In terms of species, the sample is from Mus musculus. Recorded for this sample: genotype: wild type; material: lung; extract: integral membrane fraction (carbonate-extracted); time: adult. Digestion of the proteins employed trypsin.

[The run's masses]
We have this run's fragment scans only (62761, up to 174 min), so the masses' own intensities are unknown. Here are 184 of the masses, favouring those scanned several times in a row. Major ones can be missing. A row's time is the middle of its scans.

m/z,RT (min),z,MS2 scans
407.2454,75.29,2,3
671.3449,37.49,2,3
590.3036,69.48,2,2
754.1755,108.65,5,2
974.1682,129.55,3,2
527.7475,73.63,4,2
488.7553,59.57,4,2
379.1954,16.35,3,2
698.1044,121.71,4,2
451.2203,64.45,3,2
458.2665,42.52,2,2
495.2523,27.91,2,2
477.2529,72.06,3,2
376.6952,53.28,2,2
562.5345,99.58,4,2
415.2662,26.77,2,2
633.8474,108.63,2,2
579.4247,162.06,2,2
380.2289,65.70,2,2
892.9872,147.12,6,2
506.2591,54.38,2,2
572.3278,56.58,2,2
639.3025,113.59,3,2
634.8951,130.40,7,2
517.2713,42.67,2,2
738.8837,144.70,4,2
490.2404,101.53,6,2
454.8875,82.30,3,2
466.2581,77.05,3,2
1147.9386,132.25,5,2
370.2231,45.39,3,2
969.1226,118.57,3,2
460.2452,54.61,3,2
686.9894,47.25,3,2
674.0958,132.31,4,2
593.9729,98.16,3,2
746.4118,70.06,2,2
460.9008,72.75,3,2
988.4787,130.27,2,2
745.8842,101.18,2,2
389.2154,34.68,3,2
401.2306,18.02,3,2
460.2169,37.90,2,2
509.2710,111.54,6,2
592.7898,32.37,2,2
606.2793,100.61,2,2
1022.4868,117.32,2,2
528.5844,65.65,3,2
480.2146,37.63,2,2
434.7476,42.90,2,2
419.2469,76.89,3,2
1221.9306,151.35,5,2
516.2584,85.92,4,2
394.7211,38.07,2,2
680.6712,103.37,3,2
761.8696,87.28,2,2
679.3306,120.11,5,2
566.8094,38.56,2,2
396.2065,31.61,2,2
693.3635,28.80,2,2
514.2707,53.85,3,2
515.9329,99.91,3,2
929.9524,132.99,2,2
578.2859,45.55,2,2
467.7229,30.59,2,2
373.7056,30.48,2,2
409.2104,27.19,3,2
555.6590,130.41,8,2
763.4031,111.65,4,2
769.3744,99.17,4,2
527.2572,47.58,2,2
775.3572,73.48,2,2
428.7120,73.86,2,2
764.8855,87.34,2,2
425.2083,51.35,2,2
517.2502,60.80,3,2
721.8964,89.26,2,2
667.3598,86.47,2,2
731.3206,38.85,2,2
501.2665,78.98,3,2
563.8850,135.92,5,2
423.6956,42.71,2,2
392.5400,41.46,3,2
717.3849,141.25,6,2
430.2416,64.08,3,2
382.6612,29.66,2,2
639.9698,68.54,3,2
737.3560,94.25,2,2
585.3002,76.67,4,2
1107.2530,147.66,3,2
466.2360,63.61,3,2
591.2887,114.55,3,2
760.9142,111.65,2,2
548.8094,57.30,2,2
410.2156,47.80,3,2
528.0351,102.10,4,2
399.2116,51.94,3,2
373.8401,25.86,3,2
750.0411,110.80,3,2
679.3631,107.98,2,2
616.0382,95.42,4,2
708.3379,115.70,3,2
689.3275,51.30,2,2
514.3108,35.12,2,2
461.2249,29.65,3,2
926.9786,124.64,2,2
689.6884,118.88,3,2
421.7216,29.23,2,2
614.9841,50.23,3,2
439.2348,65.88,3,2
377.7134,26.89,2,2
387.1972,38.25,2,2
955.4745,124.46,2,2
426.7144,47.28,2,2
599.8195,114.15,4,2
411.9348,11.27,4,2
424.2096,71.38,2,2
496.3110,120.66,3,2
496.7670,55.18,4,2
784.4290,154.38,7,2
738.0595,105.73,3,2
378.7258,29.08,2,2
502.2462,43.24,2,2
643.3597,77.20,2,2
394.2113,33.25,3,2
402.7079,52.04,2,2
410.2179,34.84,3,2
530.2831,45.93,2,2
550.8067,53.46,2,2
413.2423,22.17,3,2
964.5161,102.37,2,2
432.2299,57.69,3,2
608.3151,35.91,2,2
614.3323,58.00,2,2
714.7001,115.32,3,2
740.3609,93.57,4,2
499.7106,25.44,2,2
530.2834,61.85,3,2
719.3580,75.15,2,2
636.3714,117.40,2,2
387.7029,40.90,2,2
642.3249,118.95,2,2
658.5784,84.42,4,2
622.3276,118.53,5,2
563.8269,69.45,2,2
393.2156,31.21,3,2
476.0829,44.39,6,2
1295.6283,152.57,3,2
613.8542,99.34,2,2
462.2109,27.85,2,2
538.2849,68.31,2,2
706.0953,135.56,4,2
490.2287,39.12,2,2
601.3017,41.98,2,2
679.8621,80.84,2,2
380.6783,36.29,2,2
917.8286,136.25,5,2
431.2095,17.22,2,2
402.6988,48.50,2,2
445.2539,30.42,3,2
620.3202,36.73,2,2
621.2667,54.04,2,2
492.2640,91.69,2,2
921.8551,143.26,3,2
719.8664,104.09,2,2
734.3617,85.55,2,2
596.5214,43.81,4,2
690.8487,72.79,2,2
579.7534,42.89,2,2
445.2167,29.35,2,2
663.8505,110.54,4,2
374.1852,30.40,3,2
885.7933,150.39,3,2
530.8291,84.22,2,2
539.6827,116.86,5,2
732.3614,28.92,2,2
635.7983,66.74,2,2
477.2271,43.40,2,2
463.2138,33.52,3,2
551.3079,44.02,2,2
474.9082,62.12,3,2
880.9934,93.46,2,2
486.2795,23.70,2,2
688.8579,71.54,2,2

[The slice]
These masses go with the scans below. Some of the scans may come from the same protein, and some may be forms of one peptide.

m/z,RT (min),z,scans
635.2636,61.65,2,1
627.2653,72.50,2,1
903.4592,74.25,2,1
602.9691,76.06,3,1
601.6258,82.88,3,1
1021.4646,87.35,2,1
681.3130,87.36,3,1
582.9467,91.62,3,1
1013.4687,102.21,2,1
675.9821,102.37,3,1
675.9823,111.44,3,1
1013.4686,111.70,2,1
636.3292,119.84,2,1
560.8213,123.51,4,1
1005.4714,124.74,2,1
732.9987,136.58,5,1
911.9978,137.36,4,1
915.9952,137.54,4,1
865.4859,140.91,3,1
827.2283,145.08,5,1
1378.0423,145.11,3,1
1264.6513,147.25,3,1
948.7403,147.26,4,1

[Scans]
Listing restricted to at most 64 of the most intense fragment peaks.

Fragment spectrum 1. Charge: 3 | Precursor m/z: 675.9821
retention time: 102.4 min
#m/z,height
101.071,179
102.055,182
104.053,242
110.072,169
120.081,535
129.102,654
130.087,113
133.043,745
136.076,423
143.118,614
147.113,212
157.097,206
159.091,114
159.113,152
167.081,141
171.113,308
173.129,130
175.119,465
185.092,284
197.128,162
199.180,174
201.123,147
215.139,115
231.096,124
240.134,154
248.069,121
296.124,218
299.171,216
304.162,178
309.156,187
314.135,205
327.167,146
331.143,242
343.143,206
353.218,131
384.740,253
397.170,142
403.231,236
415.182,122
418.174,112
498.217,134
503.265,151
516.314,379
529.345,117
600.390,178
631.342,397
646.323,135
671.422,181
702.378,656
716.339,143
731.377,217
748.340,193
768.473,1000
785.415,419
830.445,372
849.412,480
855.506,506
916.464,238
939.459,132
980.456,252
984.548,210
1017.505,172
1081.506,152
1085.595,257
Peak annotations: {"y1 +R": 175.119, "y2 +E": 304.162, "y3 +V": 403.231, "y4 +I": 516.314, "y5 +D": 631.342, "y6 +A": 702.378, "y7 +M[+15.9949]": 849.412, "y8 +M": 980.456, "y9 +T": 1081.506, "y13^2": 748.340, "b2 +GL": 171.113, "b3 +C[+57.0215]": 331.143, "b4 +S": 418.174, "y7-CH4SO": 785.415, "y9-CH4SO": 1017.505, "y13-CH4SO^2": 716.339, "a2": 143.118, "PSE-H2O internal": 296.124, "PSE internal": 314.135, "PSET internal": 415.182, "immonium E": 102.055, "immonium M": 104.053, "immonium C(cam)": 133.043}
Best hit: GLC[+57.0215]SLPSETTMM[+15.9949]ADIVER
Confidence: 0.98
Source protein: Dimethylaniline monooxygenase [N-oxide-forming] 2 (Fmo2, Q8K2I3)
Likely co-fragmented peptide: ALKEASMVITESPAALQLR (3+), giving y4 529.345, y6 671.422, b7 731.377, y7 768.473, b8 830.445, y8 855.506, y9 984.548, y10 1085.595

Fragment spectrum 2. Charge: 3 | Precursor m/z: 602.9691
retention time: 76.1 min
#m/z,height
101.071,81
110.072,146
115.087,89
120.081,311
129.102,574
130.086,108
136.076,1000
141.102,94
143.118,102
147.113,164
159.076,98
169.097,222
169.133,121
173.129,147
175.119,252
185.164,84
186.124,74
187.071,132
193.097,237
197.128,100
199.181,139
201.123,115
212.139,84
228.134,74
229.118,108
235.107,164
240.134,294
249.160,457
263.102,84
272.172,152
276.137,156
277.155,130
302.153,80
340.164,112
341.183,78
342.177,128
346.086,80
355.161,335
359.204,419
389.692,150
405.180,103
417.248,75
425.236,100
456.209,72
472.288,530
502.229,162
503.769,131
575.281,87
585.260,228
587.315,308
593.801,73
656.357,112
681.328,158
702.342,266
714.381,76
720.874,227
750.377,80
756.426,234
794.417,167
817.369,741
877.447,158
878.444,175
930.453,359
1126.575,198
Peak annotations: {"y1 +R": 175.119, "y3 +PS": 359.204, "y4 +L": 472.288, "y5 +D": 587.315, "y6 +D": 702.342, "y7 +N[+0.9840]": 817.369, "y8 +L": 930.453, "y10 +PV": 1126.575, "b2 +YL": 277.155, "b5 +M[+15.9949]KE": 681.328, "b6^2 +P": 389.692, "b7 +V": 877.447, "y3-NH3": 342.177, "y4-NH3^2": 228.134, "b6-CH4SO": 714.381, "a2": 249.160, "PV-CO internal": 169.133, "PV internal": 197.128, "LN[+0.9840]-CO internal": 201.123, "LN[+0.9840] internal": 229.118, "M[+15.9949]K internal": 276.137, "N[+0.9840]DD internal": 346.086, "M[+15.9949]KE internal": 405.180, "immonium Y": 136.076, "b7 iso1": 878.444}
Best hit: YLM[+15.9949]KEPVLN[+0.9840]DDLPSR
Confidence: 0.99
Source protein: Dimethylaniline monooxygenase [N-oxide-forming] 2 (Fmo2, Q8K2I3)

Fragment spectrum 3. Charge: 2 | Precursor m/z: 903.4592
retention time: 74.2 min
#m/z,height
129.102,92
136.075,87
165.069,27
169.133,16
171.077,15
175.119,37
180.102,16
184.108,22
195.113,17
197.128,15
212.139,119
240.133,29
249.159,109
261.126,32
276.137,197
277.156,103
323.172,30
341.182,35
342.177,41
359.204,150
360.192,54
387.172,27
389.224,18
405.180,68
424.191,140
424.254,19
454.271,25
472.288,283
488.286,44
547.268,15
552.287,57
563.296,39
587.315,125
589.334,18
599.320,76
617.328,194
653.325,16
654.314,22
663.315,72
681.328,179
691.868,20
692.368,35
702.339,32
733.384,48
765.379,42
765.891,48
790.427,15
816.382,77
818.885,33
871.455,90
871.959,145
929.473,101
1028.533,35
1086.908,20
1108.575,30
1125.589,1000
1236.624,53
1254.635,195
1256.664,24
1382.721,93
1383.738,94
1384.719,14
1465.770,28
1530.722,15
Against scan 2, this peptide measures about 0.98 Da lighter. Recurring here: that scan's b2, b5, y1, y3, y4, y5 and y6. Moved by the same mass: that scan's y7 to 816.382, y8 to 929.473, y10 to 1125.589.
Peak annotations: {"y1 +R": 175.119, "y3 +PS": 359.204, "y4 +L": 472.288, "y5 +D": 587.315, "y6 +D": 702.339, "y7 +N": 816.382, "y8 +L": 929.473, "y9 +V": 1028.533, "y10 +P": 1125.589, "y10^2": 563.296, "y11 +E": 1254.635, "y12 +K": 1382.721, "y12^2": 691.868, "y13^2 +M[+15.9949]": 765.379, "b2 +YL": 277.156, "b3 +M[+15.9949]": 424.191, "b4 +K": 552.287, "b5 +E": 681.328, "y3-NH3": 342.177, "y4-H2O": 454.271, "y10-NH3": 1108.575, "y11-H2O": 1236.624, "y13-CH4SO": 1465.770, "y13-CH4SO^2": 733.384, "b3-CH4SO": 360.192, "b4-CH4SO": 488.286, "b5-CH4SO": 617.328, "b5-H2O": 663.315, "a2": 249.159, "p-CH4SO^2": 871.455, "PV-CO internal": 169.133, "PV internal": 197.128, "LM[+15.9949] internal": 261.126, "M[+15.9949]K internal": 276.137, "M[+15.9949]KE-H2O internal": 387.172, "LM[+15.9949]K internal": 389.224, "M[+15.9949]KE internal": 405.180, "PVLN internal": 424.254, "PVLNDD internal": 654.314, "immonium Y": 136.075, "p-CH4SO^2 iso1": 871.959}
Best hit: YLM[+15.9949]KEPVLNDDLPSR
Confidence: 0.99
Source protein: Dimethylaniline monooxygenase [N-oxide-forming] 2 (Fmo2, Q8K2I3)

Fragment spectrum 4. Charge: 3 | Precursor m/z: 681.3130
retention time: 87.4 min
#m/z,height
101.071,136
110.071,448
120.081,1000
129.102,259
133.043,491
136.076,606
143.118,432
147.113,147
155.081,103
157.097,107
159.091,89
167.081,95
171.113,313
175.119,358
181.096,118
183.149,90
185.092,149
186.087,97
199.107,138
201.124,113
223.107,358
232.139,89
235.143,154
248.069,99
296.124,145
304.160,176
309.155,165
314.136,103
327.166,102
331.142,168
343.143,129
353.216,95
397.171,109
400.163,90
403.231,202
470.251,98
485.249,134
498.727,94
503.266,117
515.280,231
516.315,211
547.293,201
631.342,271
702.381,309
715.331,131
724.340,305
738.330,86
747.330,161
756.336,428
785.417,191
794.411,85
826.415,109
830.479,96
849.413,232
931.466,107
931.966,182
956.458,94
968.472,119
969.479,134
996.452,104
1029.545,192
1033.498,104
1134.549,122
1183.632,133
Relative to scan 1, this peptide measures about 15.99 Da heavier. The peaks in common include that scan's b3, y1, y2, y3, y4, y5, y6 and y7. Moved by the same mass, divided by the ion's charge: scan 1's y8 to 996.452, y13^2 to 756.336.
Peak annotations: {"y1 +R": 175.119, "y2 +E": 304.160, "y3 +V": 403.231, "y4 +I": 516.315, "y5 +D": 631.342, "y6 +A": 702.381, "y7 +M[+15.9949]": 849.413, "y8 +M[+15.9949]": 996.452, "y8^2": 498.727, "y13^2": 756.336, "b2 +GL": 171.113, "b3 +C[+57.0215]": 331.142, "b7": 715.331, "y7-CH4SO": 785.417, "y9-CH4SO": 1033.498, "y10-CH4SO": 1134.549, "y13-CH4SO^2": 724.340, "y13-H2O^2": 747.330, "b4-H2O": 400.163, "a2": 143.118, "PSE-H2O internal": 296.124, "PSE internal": 314.136, "immonium C(cam)": 133.043}
Best hit: GLC[+57.0215]SLPSETTM[+15.9949]M[+15.9949]ADIVER
Confidence: 0.99
Source protein: Dimethylaniline monooxygenase [N-oxide-forming] 2 (Fmo2, Q8K2I3)

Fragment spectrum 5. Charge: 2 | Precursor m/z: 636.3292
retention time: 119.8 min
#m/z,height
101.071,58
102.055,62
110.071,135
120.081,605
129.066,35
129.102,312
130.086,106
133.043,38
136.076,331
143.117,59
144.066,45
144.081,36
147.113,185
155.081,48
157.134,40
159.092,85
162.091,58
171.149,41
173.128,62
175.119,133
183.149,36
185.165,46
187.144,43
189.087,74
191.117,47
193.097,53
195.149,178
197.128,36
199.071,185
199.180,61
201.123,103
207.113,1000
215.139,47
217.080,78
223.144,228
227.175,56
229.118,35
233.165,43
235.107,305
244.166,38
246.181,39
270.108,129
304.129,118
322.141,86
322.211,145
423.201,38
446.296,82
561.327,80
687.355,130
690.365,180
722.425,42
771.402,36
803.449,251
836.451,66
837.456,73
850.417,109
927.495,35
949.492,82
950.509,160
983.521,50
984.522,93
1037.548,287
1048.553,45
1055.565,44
Peak annotations: {"y1 +K": 147.113, "y2 +V": 246.181, "y4 +SL": 446.296, "y5 +D": 561.327, "y6 +E": 690.365, "y7 +L": 803.449, "y8 +F": 950.509, "y9 +S": 1037.548, "b2 +SF": 235.107, "b3 +S": 322.141, "y1-H2O": 129.102, "y1-NH3": 130.086, "b3-H2O": 304.129, "a2": 207.113, "SL-CO internal": 173.128, "SL internal": 201.123, "immonium E": 102.055, "immonium F": 120.081}
Best hit: SFSFLEDSLVK
Confidence: 0.99
Source protein: Dimethylaniline monooxygenase [N-oxide-forming] 2 (Fmo2, Q8K2I3)

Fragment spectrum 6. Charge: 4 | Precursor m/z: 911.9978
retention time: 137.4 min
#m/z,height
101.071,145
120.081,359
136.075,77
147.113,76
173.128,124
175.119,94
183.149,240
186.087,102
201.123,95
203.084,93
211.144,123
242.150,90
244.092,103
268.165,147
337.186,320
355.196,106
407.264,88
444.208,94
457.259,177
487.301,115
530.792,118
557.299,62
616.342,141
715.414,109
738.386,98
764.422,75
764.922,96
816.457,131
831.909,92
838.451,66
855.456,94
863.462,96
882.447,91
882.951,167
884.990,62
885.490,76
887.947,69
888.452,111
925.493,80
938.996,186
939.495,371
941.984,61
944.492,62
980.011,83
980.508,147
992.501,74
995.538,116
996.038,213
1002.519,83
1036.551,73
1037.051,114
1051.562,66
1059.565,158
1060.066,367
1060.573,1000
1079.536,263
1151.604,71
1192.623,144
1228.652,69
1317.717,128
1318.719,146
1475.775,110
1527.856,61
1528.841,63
Peak annotations: {"y1 +R": 175.119, "y4 +LQA": 487.301, "y5 +E": 616.342, "y6 +V": 715.414, "y7 +T": 816.457, "y8^2 +P": 457.259, "y9 +F": 1060.573, "y9^2": 530.792, "y12 +GSI": 1317.717, "y14 +PL": 1527.856, "y14^2": 764.422, "y16^2 +IQ": 884.990, "b2 +AM": 203.084, "b16^2": 882.447, "b17^2 +L": 938.996, "b18^2 +I": 995.538, "b19^2 +Q": 1059.565, "PLG internal": 268.165, "EKP-H2O internal": 337.186, "EKP internal": 355.196, "immonium Q": 101.071, "immonium F": 120.081, "y14^2 iso1": 764.922, "b16^2 iso1": 882.951, "y16^2 iso1": 885.490, "b17^2 iso1": 939.495, "b18^2 iso1": 996.038, "b19^2 iso1": 1060.066, "y12 iso1": 1318.719}
Best hit: AMFPPHLEKPTLAC[+57.0215]IGLIQPLGSIFPTVELQAR
Confidence: 0.90
Source protein: Dimethylaniline monooxygenase [N-oxide-forming] 2 (Fmo2, Q8K2I3)

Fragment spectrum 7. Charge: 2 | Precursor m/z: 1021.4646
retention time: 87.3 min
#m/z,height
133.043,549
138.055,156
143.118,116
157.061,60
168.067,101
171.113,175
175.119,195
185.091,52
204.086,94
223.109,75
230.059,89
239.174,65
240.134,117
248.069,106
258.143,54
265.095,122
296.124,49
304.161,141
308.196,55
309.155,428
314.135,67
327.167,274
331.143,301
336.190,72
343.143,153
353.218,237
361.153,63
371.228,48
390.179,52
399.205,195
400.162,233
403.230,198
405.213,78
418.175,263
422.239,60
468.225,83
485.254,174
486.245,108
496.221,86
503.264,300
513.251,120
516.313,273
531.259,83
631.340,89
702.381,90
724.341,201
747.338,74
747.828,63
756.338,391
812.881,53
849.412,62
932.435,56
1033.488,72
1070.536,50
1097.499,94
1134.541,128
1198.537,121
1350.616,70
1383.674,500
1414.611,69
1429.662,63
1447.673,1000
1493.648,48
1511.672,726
The same neutral mass as scan 4, at another charge and at about the same time. Shared peaks include scan 4's y1, y2, y3, y4, y5, y6, y7 and y13^2.
Peak annotations: {"y1 +R": 175.119, "y2 +E": 304.161, "y3 +V": 403.230, "y4 +I": 516.313, "y5 +D": 631.340, "y6 +A": 702.381, "y7 +M[+15.9949]": 849.412, "y9 +TM[+15.9949]": 1097.499, "y10 +T": 1198.537, "y12 +SE": 1414.611, "y13 +P": 1511.672, "y13^2": 756.338, "y14^2 +L": 812.881, "b2 +GL": 171.113, "b3 +C[+57.0215]": 331.143, "b4 +S": 418.175, "b5 +L": 531.259, "y10-CH4SO": 1134.541, "y12-CH4SO": 1350.616, "y13-CH4SO": 1447.673, "y13-H2O": 1493.648, "y13-CH4SO^2": 724.341, "y13-H2O^2": 747.338, "y13-NH3^2": 747.828, "b4-H2O": 400.162, "b5-H2O": 513.251, "a2": 143.118, "a4": 390.179, "a5": 503.264, "PSE-H2O internal": 296.124, "PSE internal": 314.135, "LC[+57.0215]S-H2O internal": 343.143, "LC[+57.0215]S internal": 361.153, "immonium C(cam)": 133.043}
Best hit: GLC[+57.0215]SLPSETTM[+15.9949]M[+15.9949]ADIVER
Confidence: 0.99
Source protein: Dimethylaniline monooxygenase [N-oxide-forming] 2 (Fmo2, Q8K2I3)

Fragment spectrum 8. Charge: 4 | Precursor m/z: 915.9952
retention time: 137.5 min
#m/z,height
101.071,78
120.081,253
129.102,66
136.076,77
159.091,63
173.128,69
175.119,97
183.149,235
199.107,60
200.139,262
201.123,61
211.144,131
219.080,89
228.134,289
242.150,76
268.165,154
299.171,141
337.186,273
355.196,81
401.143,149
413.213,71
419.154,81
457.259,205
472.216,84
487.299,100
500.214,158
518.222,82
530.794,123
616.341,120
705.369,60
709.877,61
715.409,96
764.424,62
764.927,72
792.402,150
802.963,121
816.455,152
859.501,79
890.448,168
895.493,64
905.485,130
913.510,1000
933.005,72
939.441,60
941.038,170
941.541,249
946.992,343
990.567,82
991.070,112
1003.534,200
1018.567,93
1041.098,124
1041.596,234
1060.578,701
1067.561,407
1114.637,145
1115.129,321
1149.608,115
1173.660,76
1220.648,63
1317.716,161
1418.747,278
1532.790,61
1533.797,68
Against scan 6, this peptide measures about 15.99 Da heavier. Recurring here: that scan's y5, y6, y7, y8^2, y9, y9^2, y12 and y14^2. Moved by the same mass, divided by the ion's charge: scan 6's b2 to 219.080, b16^2 to 890.448, b17^2 to 946.992, b18^2 to 1003.534, b19^2 to 1067.561.
Peak annotations: {"y1 +R": 175.119, "y4 +LQA": 487.299, "y5 +E": 616.341, "y6 +V": 715.409, "y7 +T": 816.455, "y8 +P": 913.510, "y8^2": 457.259, "y9 +F": 1060.578, "y9^2": 530.794, "y10 +I": 1173.660, "y12 +GS": 1317.716, "y14^2 +PL": 764.424, "y17^2 +LIQ": 941.541, "b2 +AM[+15.9949]": 219.080, "b8": 939.441, "b16^2": 890.448, "b17^2 +L": 946.992, "b18^2 +I": 1003.534, "b19^2 +Q": 1067.561, "y8-H2O": 895.493, "SI-CO internal": 173.128, "PL-CO internal": 183.149, "PT internal": 199.107, "SI internal": 201.123, "PL internal": 211.144, "IQ internal": 242.150, "PLG internal": 268.165, "EKP-H2O internal": 337.186, "EKP internal": 355.196, "immonium Q": 101.071, "immonium F": 120.081, "y14^2 iso1": 764.927}
Best hit: AM[+15.9949]FPPHLEKPTLAC[+57.0215]IGLIQPLGSIFPTVELQAR
Confidence: 0.90
Source protein: Dimethylaniline monooxygenase [N-oxide-forming] 2 (Fmo2, Q8K2I3)

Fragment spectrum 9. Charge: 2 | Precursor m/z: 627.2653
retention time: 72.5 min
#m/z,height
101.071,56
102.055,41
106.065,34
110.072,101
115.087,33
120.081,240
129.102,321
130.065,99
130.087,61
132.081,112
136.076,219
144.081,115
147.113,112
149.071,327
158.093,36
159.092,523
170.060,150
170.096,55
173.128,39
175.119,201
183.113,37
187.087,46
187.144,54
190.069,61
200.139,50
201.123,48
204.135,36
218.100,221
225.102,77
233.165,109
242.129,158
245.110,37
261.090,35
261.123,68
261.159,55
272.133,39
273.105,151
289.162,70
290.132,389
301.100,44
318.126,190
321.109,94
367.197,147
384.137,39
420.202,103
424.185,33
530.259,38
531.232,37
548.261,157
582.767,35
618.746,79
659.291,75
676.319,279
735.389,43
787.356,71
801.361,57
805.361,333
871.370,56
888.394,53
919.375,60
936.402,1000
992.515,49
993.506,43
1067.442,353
Peak annotations: {"y1 +R": 175.119, "y2 +N": 289.162, "y3 +M": 420.202, "y4 +Q": 548.261, "y5 +Q": 676.319, "y6 +E": 805.361, "y7 +M": 936.402, "y8 +M": 1067.442, "b2 +WM": 318.126, "y1-NH3": 158.093, "y2-NH3": 272.133, "y4-NH3": 531.232, "y5-NH3": 659.291, "y6-H2O": 787.356, "y7-NH3": 919.375, "a2": 290.132, "p-NH3^2": 618.746, "ME internal": 261.090, "immonium Q": 101.071, "immonium E": 102.055, "immonium W": 159.092}
Best hit: WMMEQQMNR
Confidence: 0.99
Source protein: Dimethylaniline monooxygenase [N-oxide-forming] 2 (Fmo2, Q8K2I3)

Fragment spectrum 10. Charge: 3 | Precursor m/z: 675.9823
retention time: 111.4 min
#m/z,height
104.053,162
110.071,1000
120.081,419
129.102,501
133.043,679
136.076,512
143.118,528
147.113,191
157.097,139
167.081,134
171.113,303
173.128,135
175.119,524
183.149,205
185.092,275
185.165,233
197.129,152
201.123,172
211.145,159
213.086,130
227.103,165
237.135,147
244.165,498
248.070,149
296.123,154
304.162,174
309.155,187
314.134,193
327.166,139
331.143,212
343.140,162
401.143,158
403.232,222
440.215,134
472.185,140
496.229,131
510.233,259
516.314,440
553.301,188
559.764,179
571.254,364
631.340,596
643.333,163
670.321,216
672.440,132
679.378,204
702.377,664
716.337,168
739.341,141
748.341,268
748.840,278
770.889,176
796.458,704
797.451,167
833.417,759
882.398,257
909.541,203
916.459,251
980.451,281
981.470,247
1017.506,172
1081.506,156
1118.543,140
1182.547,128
The same precursor as scan 1, but 9 min later. A modification may sit on another residue here, which would move the fragments between the two sites. Shared peaks include that scan's y2, y3, y4, y5, y6, y8, y9 and y13^2.
Peak annotations: {"y1 +R": 175.119, "y2 +E": 304.162, "y3 +V": 403.232, "y4 +I": 516.314, "y5 +D": 631.340, "y6 +A": 702.377, "y7 +M": 833.417, "y8 +M[+15.9949]": 980.451, "y9 +T": 1081.506, "y10 +T": 1182.547, "y13^2 +PSE": 748.341, "b2 +GL": 171.113, "b3 +C[+57.0215]": 331.143, "y8-CH4SO": 916.459, "y9-CH4SO": 1017.506, "y10-CH4SO": 1118.543, "y13-H2O^2": 739.341, "a2": 143.118, "PSE-H2O internal": 296.123, "PSE internal": 314.134, "immonium M": 104.053, "immonium C(cam)": 133.043, "y13^2 iso1": 748.840}
Best hit: GLC[+57.0215]SLPSETTM[+15.9949]MADIVER
Confidence: 0.98
Source protein: Dimethylaniline monooxygenase [N-oxide-forming] 2 (Fmo2, Q8K2I3)

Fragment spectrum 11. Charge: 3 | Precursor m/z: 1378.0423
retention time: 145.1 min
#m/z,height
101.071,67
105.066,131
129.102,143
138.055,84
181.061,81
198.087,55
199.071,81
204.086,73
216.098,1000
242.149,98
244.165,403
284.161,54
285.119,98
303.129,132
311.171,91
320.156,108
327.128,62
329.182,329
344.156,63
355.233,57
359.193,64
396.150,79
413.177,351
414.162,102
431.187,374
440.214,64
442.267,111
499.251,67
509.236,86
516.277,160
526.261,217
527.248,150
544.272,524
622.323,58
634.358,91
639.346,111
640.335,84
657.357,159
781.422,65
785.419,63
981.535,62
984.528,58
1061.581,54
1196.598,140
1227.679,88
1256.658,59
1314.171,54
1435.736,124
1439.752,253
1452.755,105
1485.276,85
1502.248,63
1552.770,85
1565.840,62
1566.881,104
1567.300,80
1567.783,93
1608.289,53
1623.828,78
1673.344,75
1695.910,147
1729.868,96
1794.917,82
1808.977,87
Peak annotations: {"y2 +PK": 244.165, "y3 +D": 359.193, "y5 +FK": 634.358, "y6 +F": 781.422, "y8 +SL": 981.535, "y10 +FV": 1227.679, "y12 +PD": 1439.752, "y15 +GAK": 1695.910, "y16 +I": 1808.977, "y19^2 +ALE": 1061.581, "y25^2": 1435.736, "y26^2 +V": 1485.276, "y28^2 +NY": 1623.828, "y31^2 +LQT": 1794.917, "b2 +SQ": 216.098, "b3 +S": 303.129, "b4 +Q": 431.187, "b5 +I": 544.272, "b6 +L": 657.357, "b7 +Q": 785.419, "y1-H2O": 129.102, "y30-NH3^2": 1729.868, "b2-H2O": 198.087, "b2-NH3": 199.071, "b3-H2O": 285.119, "b4-H2O": 413.177, "b4-NH3": 414.162, "b5-H2O": 526.261, "b5-NH3": 527.248, "b6-H2O": 639.346, "b6-NH3": 640.335, "b28-H2O^2": 1567.300, "b28-NH3^2": 1567.783, "a5": 516.277, "QI internal": 242.149, "SQI-H2O internal": 311.171, "SQI internal": 329.182, "QSQ internal": 344.156, "QIL internal": 355.233, "SQIL internal": 442.267, "immonium Q": 101.071}
Best hit: SQSQILQTNYVDYLDELALEIGAKPDFVSLFFKDPK
Confidence: 0.99
Source protein: Dimethylaniline monooxygenase [N-oxide-forming] 2 (Fmo2, Q8K2I3)

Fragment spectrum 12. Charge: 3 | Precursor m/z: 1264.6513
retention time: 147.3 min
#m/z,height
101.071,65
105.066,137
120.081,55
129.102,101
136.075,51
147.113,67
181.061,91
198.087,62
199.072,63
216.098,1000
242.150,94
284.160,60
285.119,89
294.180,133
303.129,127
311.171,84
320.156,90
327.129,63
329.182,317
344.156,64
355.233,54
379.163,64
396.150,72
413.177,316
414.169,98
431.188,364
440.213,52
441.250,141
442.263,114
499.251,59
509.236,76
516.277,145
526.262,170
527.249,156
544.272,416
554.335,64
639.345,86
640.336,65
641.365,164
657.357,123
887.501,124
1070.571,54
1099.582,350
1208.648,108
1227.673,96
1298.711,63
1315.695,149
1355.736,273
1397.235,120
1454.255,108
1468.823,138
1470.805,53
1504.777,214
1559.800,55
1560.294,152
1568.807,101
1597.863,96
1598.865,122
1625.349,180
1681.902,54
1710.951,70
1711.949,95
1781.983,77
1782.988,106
Compared with scan 11, the neutral mass is about 340.17 Da lighter. The peaks in common include scan 11's b2, b3, b4, b5 and b6. Moved by the same mass: scan 11's y5 to 294.180 (y2 here), y6 to 441.250 (y3 here), y8 to 641.365 (y5 here), y10 to 887.501 (y7 here), y12 to 1099.582 (y9 here).
Peak annotations: {"y1 +K": 147.113, "y2 +F": 294.180, "y3 +F": 441.250, "y4 +L": 554.335, "y5 +S": 641.365, "y7 +FV": 887.501, "y9 +PD": 1099.582, "y10 +K": 1227.673, "y11 +A": 1298.711, "y12 +G": 1355.736, "y13 +I": 1468.823, "y14 +E": 1597.863, "y15 +L": 1710.951, "y16 +A": 1781.983, "b2 +SQ": 216.098, "b3 +S": 303.129, "b4 +Q": 431.188, "b5 +I": 544.272, "b6 +L": 657.357, "y1-H2O": 129.102, "y27-NH3^2": 1559.800, "b2-H2O": 198.087, "b2-NH3": 199.072, "b3-H2O": 285.119, "b4-H2O": 413.177, "b5-H2O": 526.262, "b5-NH3": 527.249, "b6-H2O": 639.345, "b6-NH3": 640.336, "a5": 516.277, "QI internal": 242.150, "SQI-H2O internal": 311.171, "SQI internal": 329.182, "QSQ internal": 344.156, "QIL internal": 355.233, "TNY internal": 379.163, "SQIL internal": 442.263, "immonium Q": 101.071, "immonium F": 120.081, "immonium Y": 136.075, "y27-NH3^2 iso1": 1560.294, "y14 iso1": 1598.865, "y15 iso1": 1711.949, "y16 iso1": 1782.988}
Best hit: SQSQILQTNYVDYLDELALEIGAKPDFVSLFFK
Confidence: 0.99
Source protein: Dimethylaniline monooxygenase [N-oxide-forming] 2 (Fmo2, Q8K2I3)

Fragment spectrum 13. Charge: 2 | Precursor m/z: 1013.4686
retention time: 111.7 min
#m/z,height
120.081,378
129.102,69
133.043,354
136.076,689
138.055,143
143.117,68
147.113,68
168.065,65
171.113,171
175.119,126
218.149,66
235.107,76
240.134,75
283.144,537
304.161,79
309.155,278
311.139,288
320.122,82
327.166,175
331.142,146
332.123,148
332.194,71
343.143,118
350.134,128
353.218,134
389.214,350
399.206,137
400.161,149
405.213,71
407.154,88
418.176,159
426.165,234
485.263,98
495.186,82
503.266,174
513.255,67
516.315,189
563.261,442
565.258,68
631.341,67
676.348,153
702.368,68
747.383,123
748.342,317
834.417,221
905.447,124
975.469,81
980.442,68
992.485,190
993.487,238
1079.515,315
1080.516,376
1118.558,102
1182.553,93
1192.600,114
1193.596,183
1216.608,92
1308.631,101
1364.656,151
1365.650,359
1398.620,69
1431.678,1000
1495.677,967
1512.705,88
The same neutral mass as scan 1, in a different charge state, but 9 min later. A modification may sit on another residue here, which would move the fragments between the two sites. Shared peaks include that scan's b4, y1, y2, y4, y5, y6, y8 and y13^2.
Peak annotations: {"y1 +R": 175.119, "y2 +E": 304.161, "y4 +IV": 516.315, "y5 +D": 631.341, "y6 +A": 702.368, "y8 +M[+15.9949]M": 980.442, "y10 +TT": 1182.553, "y12 +SE": 1398.620, "y13 +P": 1495.677, "y13^2": 748.342, "b2 +GL": 171.113, "b3 +C[+57.0215]": 331.142, "b4 +S": 418.176, "y10-CH4SO": 1118.558, "y13-CH4SO": 1431.678, "b4-H2O": 400.161, "b5-H2O": 513.255, "a2": 143.117, "immonium C(cam)": 133.043}
Best hit: GLC[+57.0215]SLPSETTM[+15.9949]MADIVER
Confidence: 0.50
Could also be: GLC[+57.0215]SLPSETTMM[+15.9949]ADIVER, 0.50
The peaks do not settle the modification site.
Source protein: Dimethylaniline monooxygenase [N-oxide-forming] 2 (Fmo2, Q8K2I3)

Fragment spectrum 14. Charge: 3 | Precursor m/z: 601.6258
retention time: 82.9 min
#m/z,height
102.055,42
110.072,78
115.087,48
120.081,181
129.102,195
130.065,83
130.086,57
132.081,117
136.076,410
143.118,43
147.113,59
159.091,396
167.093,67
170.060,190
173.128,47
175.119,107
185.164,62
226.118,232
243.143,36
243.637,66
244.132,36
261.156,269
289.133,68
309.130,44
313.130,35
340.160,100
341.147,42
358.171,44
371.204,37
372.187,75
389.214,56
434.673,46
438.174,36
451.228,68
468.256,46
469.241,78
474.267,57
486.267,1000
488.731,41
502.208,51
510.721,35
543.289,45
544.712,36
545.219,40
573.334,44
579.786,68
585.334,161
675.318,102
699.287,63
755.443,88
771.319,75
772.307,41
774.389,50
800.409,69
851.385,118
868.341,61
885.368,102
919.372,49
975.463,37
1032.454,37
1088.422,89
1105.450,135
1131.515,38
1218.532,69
Peak annotations: {"y1 +K": 147.113, "y2 +N": 261.156, "y3 +Q": 389.214, "y4 +P": 486.267, "y4^2": 243.637, "y5 +V": 585.334, "y7 +GL": 755.443, "b5": 771.319, "b6 +N": 885.368, "b8 +YG": 1105.450, "b9 +L": 1218.532, "y1-H2O": 129.102, "y1-NH3": 130.086, "y2-H2O": 243.143, "y2-NH3": 244.132, "y3-H2O": 371.204, "y3-NH3": 372.187, "y4-H2O": 468.256, "y4-NH3": 469.241, "b4-NH3^2": 313.130, "b6-NH3": 868.341, "b6-NH3^2": 434.673, "b8-NH3": 1088.422, "b8-NH3^2": 544.712, "PQ internal": 226.118, "NH[+57.0215] internal": 309.130, "PQN internal": 340.160, "NH[+57.0215]E internal": 438.174, "immonium E": 102.055, "immonium H": 110.072, "immonium F": 120.081, "immonium Y": 136.076, "immonium W": 159.091, "b8-NH3^2 iso1": 545.219}
Best hit: WFNH[+57.0215]ENYGLVPQNK
Confidence: 0.55
Could also be: WFNHE[+57.0215]NYGLVPQNK, 0.10; [+57.0215]-WFNHENYGLVPQNK, 0.05
The peaks do not settle the modification site.
Source protein: Dimethylaniline monooxygenase [N-oxide-forming] 2 (Fmo2, Q8K2I3), if the peptide is right

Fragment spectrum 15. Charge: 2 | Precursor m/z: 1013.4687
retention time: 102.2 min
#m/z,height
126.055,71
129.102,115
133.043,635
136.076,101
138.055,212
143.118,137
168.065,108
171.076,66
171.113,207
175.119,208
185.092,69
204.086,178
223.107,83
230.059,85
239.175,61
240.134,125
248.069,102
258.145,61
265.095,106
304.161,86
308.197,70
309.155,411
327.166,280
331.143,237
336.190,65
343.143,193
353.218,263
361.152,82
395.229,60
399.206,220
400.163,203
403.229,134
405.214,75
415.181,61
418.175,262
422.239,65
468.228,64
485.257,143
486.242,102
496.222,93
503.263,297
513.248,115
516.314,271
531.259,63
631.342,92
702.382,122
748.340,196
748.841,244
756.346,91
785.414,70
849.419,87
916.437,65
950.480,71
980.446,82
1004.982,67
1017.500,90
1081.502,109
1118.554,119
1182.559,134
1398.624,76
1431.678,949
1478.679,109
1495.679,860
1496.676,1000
Same neutral mass as scan 1, at another charge and at about the same time. Recurring here: that scan's y3, y4, y5, y6, y7, y8, y9 and y13^2.
Peak annotations: {"y1 +R": 175.119, "y2 +E": 304.161, "y3 +V": 403.229, "y4 +I": 516.314, "y5 +D": 631.342, "y6 +A": 702.382, "y7 +M[+15.9949]": 849.419, "y8 +M": 980.446, "y9 +T": 1081.502, "y10 +T": 1182.559, "y12 +SE": 1398.624, "y13 +P": 1495.679, "y13^2": 748.340, "b2 +GL": 171.113, "b3 +C[+57.0215]": 331.143, "b4 +S": 418.175, "b5 +L": 531.259, "y7-CH4SO": 785.414, "y9-CH4SO": 1017.500, "y10-CH4SO": 1118.554, "y13-CH4SO": 1431.678, "b4-H2O": 400.163, "b5-H2O": 513.248, "a2": 143.118, "a5": 503.263, "LC[+57.0215]S-H2O internal": 343.143, "LC[+57.0215]S internal": 361.152, "PSET internal": 415.181, "immonium C(cam)": 133.043, "y13^2 iso1": 748.841, "y13 iso1": 1496.676}
Best hit: GLC[+57.0215]SLPSETTMM[+15.9949]ADIVER
Confidence: 0.90
Could also be: GLC[+57.0215]SLPSETTM[+15.9949]MADIVER, 0.10
The peaks do not settle the modification site.
Source protein: Dimethylaniline monooxygenase [N-oxide-forming] 2 (Fmo2, Q8K2I3)

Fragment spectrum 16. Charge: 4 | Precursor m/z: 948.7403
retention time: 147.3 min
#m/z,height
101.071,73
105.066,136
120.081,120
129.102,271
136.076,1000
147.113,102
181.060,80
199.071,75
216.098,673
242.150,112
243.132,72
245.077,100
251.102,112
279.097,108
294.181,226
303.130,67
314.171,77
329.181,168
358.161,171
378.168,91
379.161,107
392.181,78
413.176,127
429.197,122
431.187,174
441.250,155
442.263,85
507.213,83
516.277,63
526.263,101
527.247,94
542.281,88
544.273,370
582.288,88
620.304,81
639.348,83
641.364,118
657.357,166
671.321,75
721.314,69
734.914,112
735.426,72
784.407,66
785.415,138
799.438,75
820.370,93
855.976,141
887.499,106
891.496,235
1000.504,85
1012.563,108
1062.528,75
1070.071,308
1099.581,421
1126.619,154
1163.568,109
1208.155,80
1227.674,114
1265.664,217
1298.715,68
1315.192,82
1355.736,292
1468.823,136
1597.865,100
Same neutral mass as scan 12, in a different charge state and at about the same time. Shared peaks include that scan's y5, y7, y9, y10, y11, y12, y13 and y14.
Peak annotations: {"y1 +K": 147.113, "y2 +F": 294.181, "y3 +F": 441.250, "y5 +SL": 641.364, "y7 +FV": 887.499, "y9 +PD": 1099.581, "y10 +K": 1227.674, "y11 +A": 1298.715, "y12 +G": 1355.736, "y13 +I": 1468.823, "y13^2": 734.914, "y14 +E": 1597.865, "y14^2": 799.438, "y15^2 +L": 855.976, "y16^2 +A": 891.496, "y18^2 +EL": 1012.563, "y19^2 +D": 1070.071, "y20^2 +L": 1126.619, "y21^2 +Y": 1208.155, "y22^2 +D": 1265.664, "y23^2 +V": 1315.192, "b2 +SQ": 216.098, "b3 +S": 303.130, "b4 +Q": 431.187, "b5 +I": 544.273, "b6 +L": 657.357, "b7 +Q": 785.415, "b9 +TN": 1000.504, "b10 +Y": 1163.568, "y1-H2O": 129.102, "b2-NH3": 199.071, "b4-H2O": 413.176, "b5-H2O": 526.263, "b5-NH3": 527.247, "b6-H2O": 639.348, "a5": 516.277, "QI internal": 242.150, "EL internal": 243.132, "DE internal": 245.077, "DY-CO internal": 251.102, "DY internal": 279.097, "ELA internal": 314.171, "SQI internal": 329.181, "LDE internal": 358.161, "YVD internal": 378.168, "TNY internal": 379.161, "DYL internal": 392.181, "DELA internal": 429.197, "SQIL internal": 442.263, "immonium Q": 101.071, "immonium F": 120.081, "immonium Y": 136.076}
Best hit: SQSQILQTNYVDYLDELALEIGAKPDFVSLFFK
Confidence: 0.99
Source protein: Dimethylaniline monooxygenase [N-oxide-forming] 2 (Fmo2, Q8K2I3)

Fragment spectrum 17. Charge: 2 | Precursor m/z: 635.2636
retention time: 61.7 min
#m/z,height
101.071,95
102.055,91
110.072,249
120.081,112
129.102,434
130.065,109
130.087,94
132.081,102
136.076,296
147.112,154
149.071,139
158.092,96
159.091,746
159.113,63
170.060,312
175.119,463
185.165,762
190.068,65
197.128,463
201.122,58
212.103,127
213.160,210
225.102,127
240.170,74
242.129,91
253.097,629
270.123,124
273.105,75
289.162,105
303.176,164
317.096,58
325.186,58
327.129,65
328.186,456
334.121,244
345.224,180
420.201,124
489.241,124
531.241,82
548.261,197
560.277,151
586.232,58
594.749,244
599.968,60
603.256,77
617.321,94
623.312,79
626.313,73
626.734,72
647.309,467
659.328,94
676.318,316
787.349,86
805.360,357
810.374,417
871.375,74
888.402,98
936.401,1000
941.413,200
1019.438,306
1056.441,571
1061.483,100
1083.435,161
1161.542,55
Against scan 9, this peptide measures about 16.00 Da heavier. Recurring here: scan 9's y1, y2, y3, y4, y5, y6 and y7. Shifted by that mass: that scan's b2 to 334.121, y8 to 1083.435.
Peak annotations: {"y1 +R": 175.119, "y2 +N": 289.162, "y3 +M": 420.201, "y4 +Q": 548.261, "y5 +Q": 676.318, "y6 +E": 805.360, "y7 +M": 936.401, "y8 +M[+15.9949]": 1083.435, "b2 +WM[+15.9949]": 334.121, "y1-NH3": 158.092, "y6-H2O": 787.349, "y8-CH4SO": 1019.438, "b2-CH4SO": 270.123, "immonium Q": 101.071, "immonium E": 102.055, "immonium W": 159.091}
Best hit: WM[+15.9949]MEQQMNR
Confidence: 0.99
Source protein: Dimethylaniline monooxygenase [N-oxide-forming] 2 (Fmo2, Q8K2I3)
Likely co-fragmented peptide: LVDMYSAGEQR (2+), giving b2 213.160, y2 303.176, b3 328.186, y4 489.241, y5 560.277, y6 647.309, y7 810.374, y8 941.413, y9 1056.441

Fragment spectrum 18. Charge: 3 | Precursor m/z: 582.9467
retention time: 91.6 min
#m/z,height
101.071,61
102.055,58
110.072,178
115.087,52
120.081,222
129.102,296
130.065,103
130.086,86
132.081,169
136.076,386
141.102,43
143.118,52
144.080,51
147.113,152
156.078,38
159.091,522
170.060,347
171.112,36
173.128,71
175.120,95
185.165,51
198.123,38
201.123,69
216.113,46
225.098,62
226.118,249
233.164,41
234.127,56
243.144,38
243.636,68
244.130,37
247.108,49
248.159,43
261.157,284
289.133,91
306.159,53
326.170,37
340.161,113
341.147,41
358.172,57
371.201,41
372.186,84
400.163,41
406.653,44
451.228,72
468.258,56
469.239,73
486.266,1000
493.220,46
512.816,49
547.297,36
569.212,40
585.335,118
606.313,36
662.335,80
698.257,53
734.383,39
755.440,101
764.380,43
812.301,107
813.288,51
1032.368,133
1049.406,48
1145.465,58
Peak annotations: {"y1 +K": 147.113, "y2 +N": 261.157, "y4 +PQ": 486.266, "y4^2": 243.636, "y5 +V": 585.335, "y7 +GL": 755.440, "b8": 1049.406, "y1-H2O": 129.102, "y1-NH3": 130.086, "y2-H2O": 243.144, "y2-NH3": 244.130, "y3-H2O": 371.201, "y3-NH3": 372.186, "y4-H2O": 468.258, "y4-NH3": 469.239, "b4-NH3": 569.212, "b5-NH3": 698.257, "b6-NH3": 812.301, "b6-NH3^2": 406.653, "b9-NH3": 1145.465, "a2": 306.159, "GL-CO internal": 143.118, "GL internal": 171.112, "PQ-CO internal": 198.123, "PQ internal": 226.118, "PQN internal": 340.161, "FN[+0.9840]H internal": 400.163, "immonium Q": 101.071, "immonium E": 102.055, "immonium H": 110.072, "immonium F": 120.081, "immonium Y": 136.076, "immonium W": 159.091}
Best hit: WFN[+0.9840]HENYGLVPQNK
Confidence: 0.85
Source protein: Dimethylaniline monooxygenase [N-oxide-forming] 2 (Fmo2, Q8K2I3)

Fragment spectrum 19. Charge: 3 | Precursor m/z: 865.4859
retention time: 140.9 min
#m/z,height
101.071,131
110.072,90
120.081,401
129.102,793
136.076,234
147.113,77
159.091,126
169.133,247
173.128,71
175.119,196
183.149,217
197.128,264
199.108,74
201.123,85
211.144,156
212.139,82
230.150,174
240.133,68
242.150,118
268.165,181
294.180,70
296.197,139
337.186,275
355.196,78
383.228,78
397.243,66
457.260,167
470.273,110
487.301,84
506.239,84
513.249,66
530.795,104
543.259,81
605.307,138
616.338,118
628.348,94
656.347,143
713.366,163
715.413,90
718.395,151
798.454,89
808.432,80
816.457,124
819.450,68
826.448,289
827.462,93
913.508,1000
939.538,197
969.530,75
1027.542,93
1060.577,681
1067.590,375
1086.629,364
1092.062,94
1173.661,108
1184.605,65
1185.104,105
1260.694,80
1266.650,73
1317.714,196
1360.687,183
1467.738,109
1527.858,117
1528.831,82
Compared with scan 6, the neutral mass is about 1050.53 Da lighter. The peaks in common include that scan's y5, y6, y7, y8^2, y9, y9^2, y12 and y14.
Peak annotations: {"y1 +R": 175.119, "y4 +LQA": 487.301, "y5 +E": 616.338, "y6 +V": 715.413, "y7 +T": 816.457, "y8 +P": 913.508, "y8^2": 457.260, "y9 +F": 1060.577, "y9^2": 530.795, "y10 +I": 1173.661, "y11 +S": 1260.694, "y12 +G": 1317.714, "y14 +PL": 1527.858, "b2 +PT": 199.108, "b4 +LA": 383.228, "b5 +C[+57.0215]": 543.259, "b6 +I": 656.347, "b7 +G": 713.366, "b8 +L": 826.448, "b9 +I": 939.538, "b10 +Q": 1067.590, "y4-NH3": 470.273, "y7-H2O": 798.454, "y15-H2O^2": 819.450, "b3-H2O": 294.180, "b8-H2O": 808.432, "a6": 628.348, "SI-CO internal": 173.128, "PL-CO internal": 183.149, "SI internal": 201.123, "PL internal": 211.144, "IQ internal": 242.150, "PLG internal": 268.165, "PLGS internal": 355.196, "immonium Q": 101.071, "immonium F": 120.081}
Best hit: PTLAC[+57.0215]IGLIQPLGSIFPTVELQAR
Confidence: 0.99
Source protein: Dimethylaniline monooxygenase [N-oxide-forming] 2 (Fmo2, Q8K2I3)

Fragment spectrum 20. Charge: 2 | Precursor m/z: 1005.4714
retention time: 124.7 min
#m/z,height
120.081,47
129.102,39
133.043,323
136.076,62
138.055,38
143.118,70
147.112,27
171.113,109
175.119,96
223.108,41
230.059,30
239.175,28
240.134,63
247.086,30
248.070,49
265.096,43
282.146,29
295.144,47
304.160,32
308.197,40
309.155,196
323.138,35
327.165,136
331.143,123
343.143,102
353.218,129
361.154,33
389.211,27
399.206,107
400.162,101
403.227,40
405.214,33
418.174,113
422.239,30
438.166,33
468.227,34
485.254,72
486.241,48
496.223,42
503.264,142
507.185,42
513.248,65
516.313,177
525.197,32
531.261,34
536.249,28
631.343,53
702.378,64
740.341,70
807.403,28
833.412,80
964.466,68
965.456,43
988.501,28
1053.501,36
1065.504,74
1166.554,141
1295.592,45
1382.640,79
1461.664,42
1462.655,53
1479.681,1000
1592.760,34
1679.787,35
Against scan 15, this peptide measures about 15.99 Da lighter. The peaks in common include scan 15's b4, b5, y1, y2, y3, y4, y5 and y6. Shifted by that mass: that scan's y7 to 833.412, y8 to 964.466, y9 to 1065.504, y10 to 1166.554, y12 to 1382.640.
Peak annotations: {"y1 +R": 175.119, "y2 +E": 304.160, "y3 +V": 403.227, "y4 +I": 516.313, "y5 +D": 631.343, "y6 +A": 702.378, "y7 +M": 833.412, "y8 +M": 964.466, "y9 +T": 1065.504, "y10 +T": 1166.554, "y11 +E": 1295.592, "y12 +S": 1382.640, "y13 +P": 1479.681, "y13^2": 740.341, "y14 +L": 1592.760, "y15 +S": 1679.787, "b2 +GL": 171.113, "b3 +C[+57.0215]": 331.143, "b4 +S": 418.174, "b5 +L": 531.261, "y13-H2O": 1461.664, "y13-NH3": 1462.655, "b4-H2O": 400.162, "b5-H2O": 513.248, "a2": 143.118, "a5": 503.264, "C[+57.0215]S-H2O internal": 230.059, "C[+57.0215]S internal": 248.070, "LC[+57.0215]S-H2O internal": 343.143, "LC[+57.0215]S internal": 361.154, "immonium C(cam)": 133.043}
Best hit: GLC[+57.0215]SLPSETTMMADIVER
Confidence: 0.99
Source protein: Dimethylaniline monooxygenase [N-oxide-forming] 2 (Fmo2, Q8K2I3)

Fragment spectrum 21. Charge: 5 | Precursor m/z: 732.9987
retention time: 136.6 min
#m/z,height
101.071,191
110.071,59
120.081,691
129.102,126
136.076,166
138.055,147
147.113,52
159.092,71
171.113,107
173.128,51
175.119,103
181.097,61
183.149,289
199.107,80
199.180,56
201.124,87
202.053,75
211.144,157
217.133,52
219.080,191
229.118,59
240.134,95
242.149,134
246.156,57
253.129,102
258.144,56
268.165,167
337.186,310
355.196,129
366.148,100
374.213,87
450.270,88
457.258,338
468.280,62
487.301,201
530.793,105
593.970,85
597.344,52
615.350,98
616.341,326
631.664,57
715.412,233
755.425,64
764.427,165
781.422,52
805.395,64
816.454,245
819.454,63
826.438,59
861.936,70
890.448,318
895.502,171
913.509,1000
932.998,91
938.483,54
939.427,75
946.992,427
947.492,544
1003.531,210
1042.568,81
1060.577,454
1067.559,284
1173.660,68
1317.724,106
Same neutral mass as scan 8, at another charge. The peaks in common include scan 8's y7, y8, y8^2, y9, y9^2, y10, y12 and y14^2.
Peak annotations: {"y1 +R": 175.119, "y2 +A": 246.156, "y3 +Q": 374.213, "y4 +L": 487.301, "y5 +E": 616.341, "y6 +V": 715.412, "y7 +T": 816.454, "y8 +P": 913.509, "y8^2": 457.258, "y9 +F": 1060.577, "y9^2": 530.793, "y10 +I": 1173.660, "y12 +GS": 1317.724, "y14^2 +PL": 764.427, "b2 +AM[+15.9949]": 219.080, "b3 +F": 366.148, "b8": 939.427, "b14^2": 805.395, "b15^2 +I": 861.936, "b16^2 +G": 890.448, "b16^3": 593.970, "b17^2 +L": 946.992, "b17^3": 631.664, "b18^2 +I": 1003.531, "b19^2 +Q": 1067.559, "y8-H2O": 895.502, "y9-H2O": 1042.568, "y14-H2O^2": 755.425, "y15-H2O^2": 819.454, "b17-NH3^2": 938.483, "IG internal": 171.113, "SI-CO internal": 173.128, "PT-H2O internal": 181.097, "PL-CO internal": 183.149, "PT internal": 199.107, "SI internal": 201.124, "PL internal": 211.144, "VE internal": 229.118, "EK-H2O internal": 240.134, "IQ internal": 242.149, "EK internal": 258.144, "PLG internal": 268.165, "EKP-H2O internal": 337.186, "EKP internal": 355.196, "LEKP internal": 468.280, "PLGSIF internal": 615.350, "immonium Q": 101.071, "immonium H": 110.071, "immonium F": 120.081, "b17^2 iso1": 947.492}
Best hit: AM[+15.9949]FPPHLEKPTLAC[+57.0215]IGLIQPLGSIFPTVELQAR
Confidence: 0.99
Source protein: Dimethylaniline monooxygenase [N-oxide-forming] 2 (Fmo2, Q8K2I3)

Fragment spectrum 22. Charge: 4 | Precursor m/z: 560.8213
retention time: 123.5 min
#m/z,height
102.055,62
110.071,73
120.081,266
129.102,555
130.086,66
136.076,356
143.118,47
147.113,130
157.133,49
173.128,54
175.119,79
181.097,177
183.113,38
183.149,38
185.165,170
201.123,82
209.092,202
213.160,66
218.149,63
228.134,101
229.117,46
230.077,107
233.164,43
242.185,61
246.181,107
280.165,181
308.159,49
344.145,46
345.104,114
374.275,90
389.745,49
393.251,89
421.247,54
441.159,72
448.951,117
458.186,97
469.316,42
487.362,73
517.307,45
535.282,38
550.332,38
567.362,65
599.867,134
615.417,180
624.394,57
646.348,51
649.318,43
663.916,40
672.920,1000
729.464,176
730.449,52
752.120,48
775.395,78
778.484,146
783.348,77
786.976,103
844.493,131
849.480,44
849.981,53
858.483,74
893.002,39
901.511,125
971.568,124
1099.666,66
Peak annotations: {"y1 +K": 147.113, "y2 +V": 246.181, "y3 +K": 374.275, "y4 +I": 487.362, "y6 +GA": 615.417, "y7 +Y": 778.484, "y7^2": 389.745, "y11^2": 624.394, "y12^2 +P": 672.920, "y12^3": 448.951, "y13^2 +L": 729.464, "y14^2 +D": 786.976, "y15^2 +D": 844.493, "y16^2 +N": 901.511, "b7": 783.348, "y1-H2O": 129.102, "y1-NH3": 130.086, "y12-H2O^2": 663.916, "y16-NH3^2": 893.002, "b2-H2O": 209.092, "b3-H2O": 308.159, "b4-H2O": 421.247, "b5-H2O": 535.282, "a1": 102.055, "VL-CO internal": 185.165, "DL-CO internal": 201.123, "VL internal": 213.160, "LN internal": 228.134, "DL internal": 229.117, "ND internal": 230.077, "IK internal": 242.185, "DDL internal": 344.145, "NDD internal": 345.104, "LNDD internal": 458.186, "PSRLL internal": 567.362, "immonium Y": 136.076}
Best hit: EPVLNDDLPSRLLYGAIKVK
Confidence: 0.99
Source protein: Dimethylaniline monooxygenase [N-oxide-forming] 2 (Fmo2, Q8K2I3)

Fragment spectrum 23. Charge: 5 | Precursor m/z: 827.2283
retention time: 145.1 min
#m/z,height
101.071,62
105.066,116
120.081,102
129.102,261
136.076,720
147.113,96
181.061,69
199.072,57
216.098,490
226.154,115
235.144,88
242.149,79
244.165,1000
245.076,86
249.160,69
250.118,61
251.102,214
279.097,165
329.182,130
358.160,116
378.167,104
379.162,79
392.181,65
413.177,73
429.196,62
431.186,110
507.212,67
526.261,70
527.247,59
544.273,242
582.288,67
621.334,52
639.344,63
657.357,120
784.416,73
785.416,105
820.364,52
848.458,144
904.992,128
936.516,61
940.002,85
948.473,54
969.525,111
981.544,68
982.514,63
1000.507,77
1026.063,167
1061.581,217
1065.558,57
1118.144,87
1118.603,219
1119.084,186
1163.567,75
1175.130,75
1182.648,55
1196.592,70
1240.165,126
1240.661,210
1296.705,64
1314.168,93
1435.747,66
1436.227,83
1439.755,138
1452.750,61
The same neutral mass as scan 11, in a different charge state and at about the same time. Recurring here: that scan's b5, b6, b7, y2, y8, y12, y19^2 and y25^2.
Peak annotations: {"y1 +K": 147.113, "y2 +P": 244.165, "y8": 981.544, "y12": 1439.755, "y15^2 +GAK": 848.458, "y16^2 +I": 904.992, "y17^2 +E": 969.525, "y18^2 +L": 1026.063, "y19^2 +A": 1061.581, "y21^2 +EL": 1182.648, "y22^2 +D": 1240.165, "y23^2 +L": 1296.705, "y25^2 +DY": 1435.747, "b2 +SQ": 216.098, "b4 +SQ": 431.186, "b5 +I": 544.273, "b6 +L": 657.357, "b7 +Q": 785.416, "b9 +TN": 1000.507, "b10 +Y": 1163.567, "y1-H2O": 129.102, "y2-H2O": 226.154, "y4-H2O^2": 235.144, "b2-NH3": 199.072, "b4-H2O": 413.177, "b5-H2O": 526.261, "b5-NH3": 527.247, "b6-H2O": 639.344, "QI internal": 242.149, "DE internal": 245.076, "DY-CO internal": 251.102, "DY internal": 279.097, "SQI internal": 329.182, "LDE internal": 358.160, "YVD internal": 378.167, "TNY internal": 379.162, "DYL internal": 392.181, "DELA internal": 429.196, "DYLD internal": 507.212, "immonium Q": 101.071, "immonium F": 120.081, "immonium Y": 136.076, "y22^2 iso1": 1240.661}
Best hit: SQSQILQTNYVDYLDELALEIGAKPDFVSLFFKDPK
Confidence: 0.99
Source protein: Dimethylaniline monooxygenase [N-oxide-forming] 2 (Fmo2, Q8K2I3)

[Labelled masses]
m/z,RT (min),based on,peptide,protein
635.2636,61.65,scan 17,WM[+15.9949]MEQQMNR,Fmo2
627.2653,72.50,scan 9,WMMEQQMNR,Fmo2
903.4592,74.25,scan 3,YLM[+15.9949]KEPVLNDDLPSR,Fmo2
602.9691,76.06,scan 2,YLM[+15.9949]KEPVLN[+0.9840]DDLPSR,Fmo2
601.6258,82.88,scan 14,WFNH[+57.0215]ENYGLVPQNK (uncertain),"Fmo2, if the peptide is right"
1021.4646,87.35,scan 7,GLC[+57.0215]SLPSETTM[+15.9949]M[+15.9949]ADIVER,Fmo2
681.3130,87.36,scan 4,GLC[+57.0215]SLPSETTM[+15.9949]M[+15.9949]ADIVER,Fmo2
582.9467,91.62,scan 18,WFN[+0.9840]HENYGLVPQNK,Fmo2
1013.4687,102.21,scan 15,GLC[+57.0215]SLPSETTMM[+15.9949]ADIVER (site uncertain),Fmo2
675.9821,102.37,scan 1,GLC[+57.0215]SLPSETTMM[+15.9949]ADIVER,Fmo2
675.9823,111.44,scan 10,GLC[+57.0215]SLPSETTM[+15.9949]MADIVER,Fmo2
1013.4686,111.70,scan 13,GLC[+57.0215]SLPSETTM[+15.9949]MADIVER (site uncertain),Fmo2
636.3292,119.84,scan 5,SFSFLEDSLVK,Fmo2
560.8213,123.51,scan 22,EPVLNDDLPSRLLYGAIKVK,Fmo2
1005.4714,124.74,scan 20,GLC[+57.0215]SLPSETTMMADIVER,Fmo2
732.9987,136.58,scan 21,AM[+15.9949]FPPHLEKPTLAC[+57.0215]IGLIQPLGSIFPTVELQAR,Fmo2
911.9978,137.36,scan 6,AMFPPHLEKPTLAC[+57.0215]IGLIQPLGSIFPTVELQAR,Fmo2
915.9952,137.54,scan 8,AM[+15.9949]FPPHLEKPTLAC[+57.0215]IGLIQPLGSIFPTVELQAR,Fmo2
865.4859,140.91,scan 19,PTLAC[+57.0215]IGLIQPLGSIFPTVELQAR,Fmo2
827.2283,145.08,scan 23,SQSQILQTNYVDYLDELALEIGAKPDFVSLFFKDPK,Fmo2
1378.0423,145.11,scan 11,SQSQILQTNYVDYLDELALEIGAKPDFVSLFFKDPK,Fmo2
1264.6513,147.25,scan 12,SQSQILQTNYVDYLDELALEIGAKPDFVSLFFK,Fmo2
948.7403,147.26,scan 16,SQSQILQTNYVDYLDELALEIGAKPDFVSLFFK,Fmo2

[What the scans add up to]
- Scans 1, 2, 3, 4, 5, 6, 7, 8, 9, 10, 11, 12, 13, 15, 16, 17, 18, 19, 20, 21, 22 and 23: 10 peptides of Dimethylaniline monooxygenase [N-oxide-forming] 2 (Fmo2, Q8K2I3). These scans cover residues 254-300, 334-344, 355-387, 395-412 and 423-458 of its 535 residues. Scan 14 may belong here too.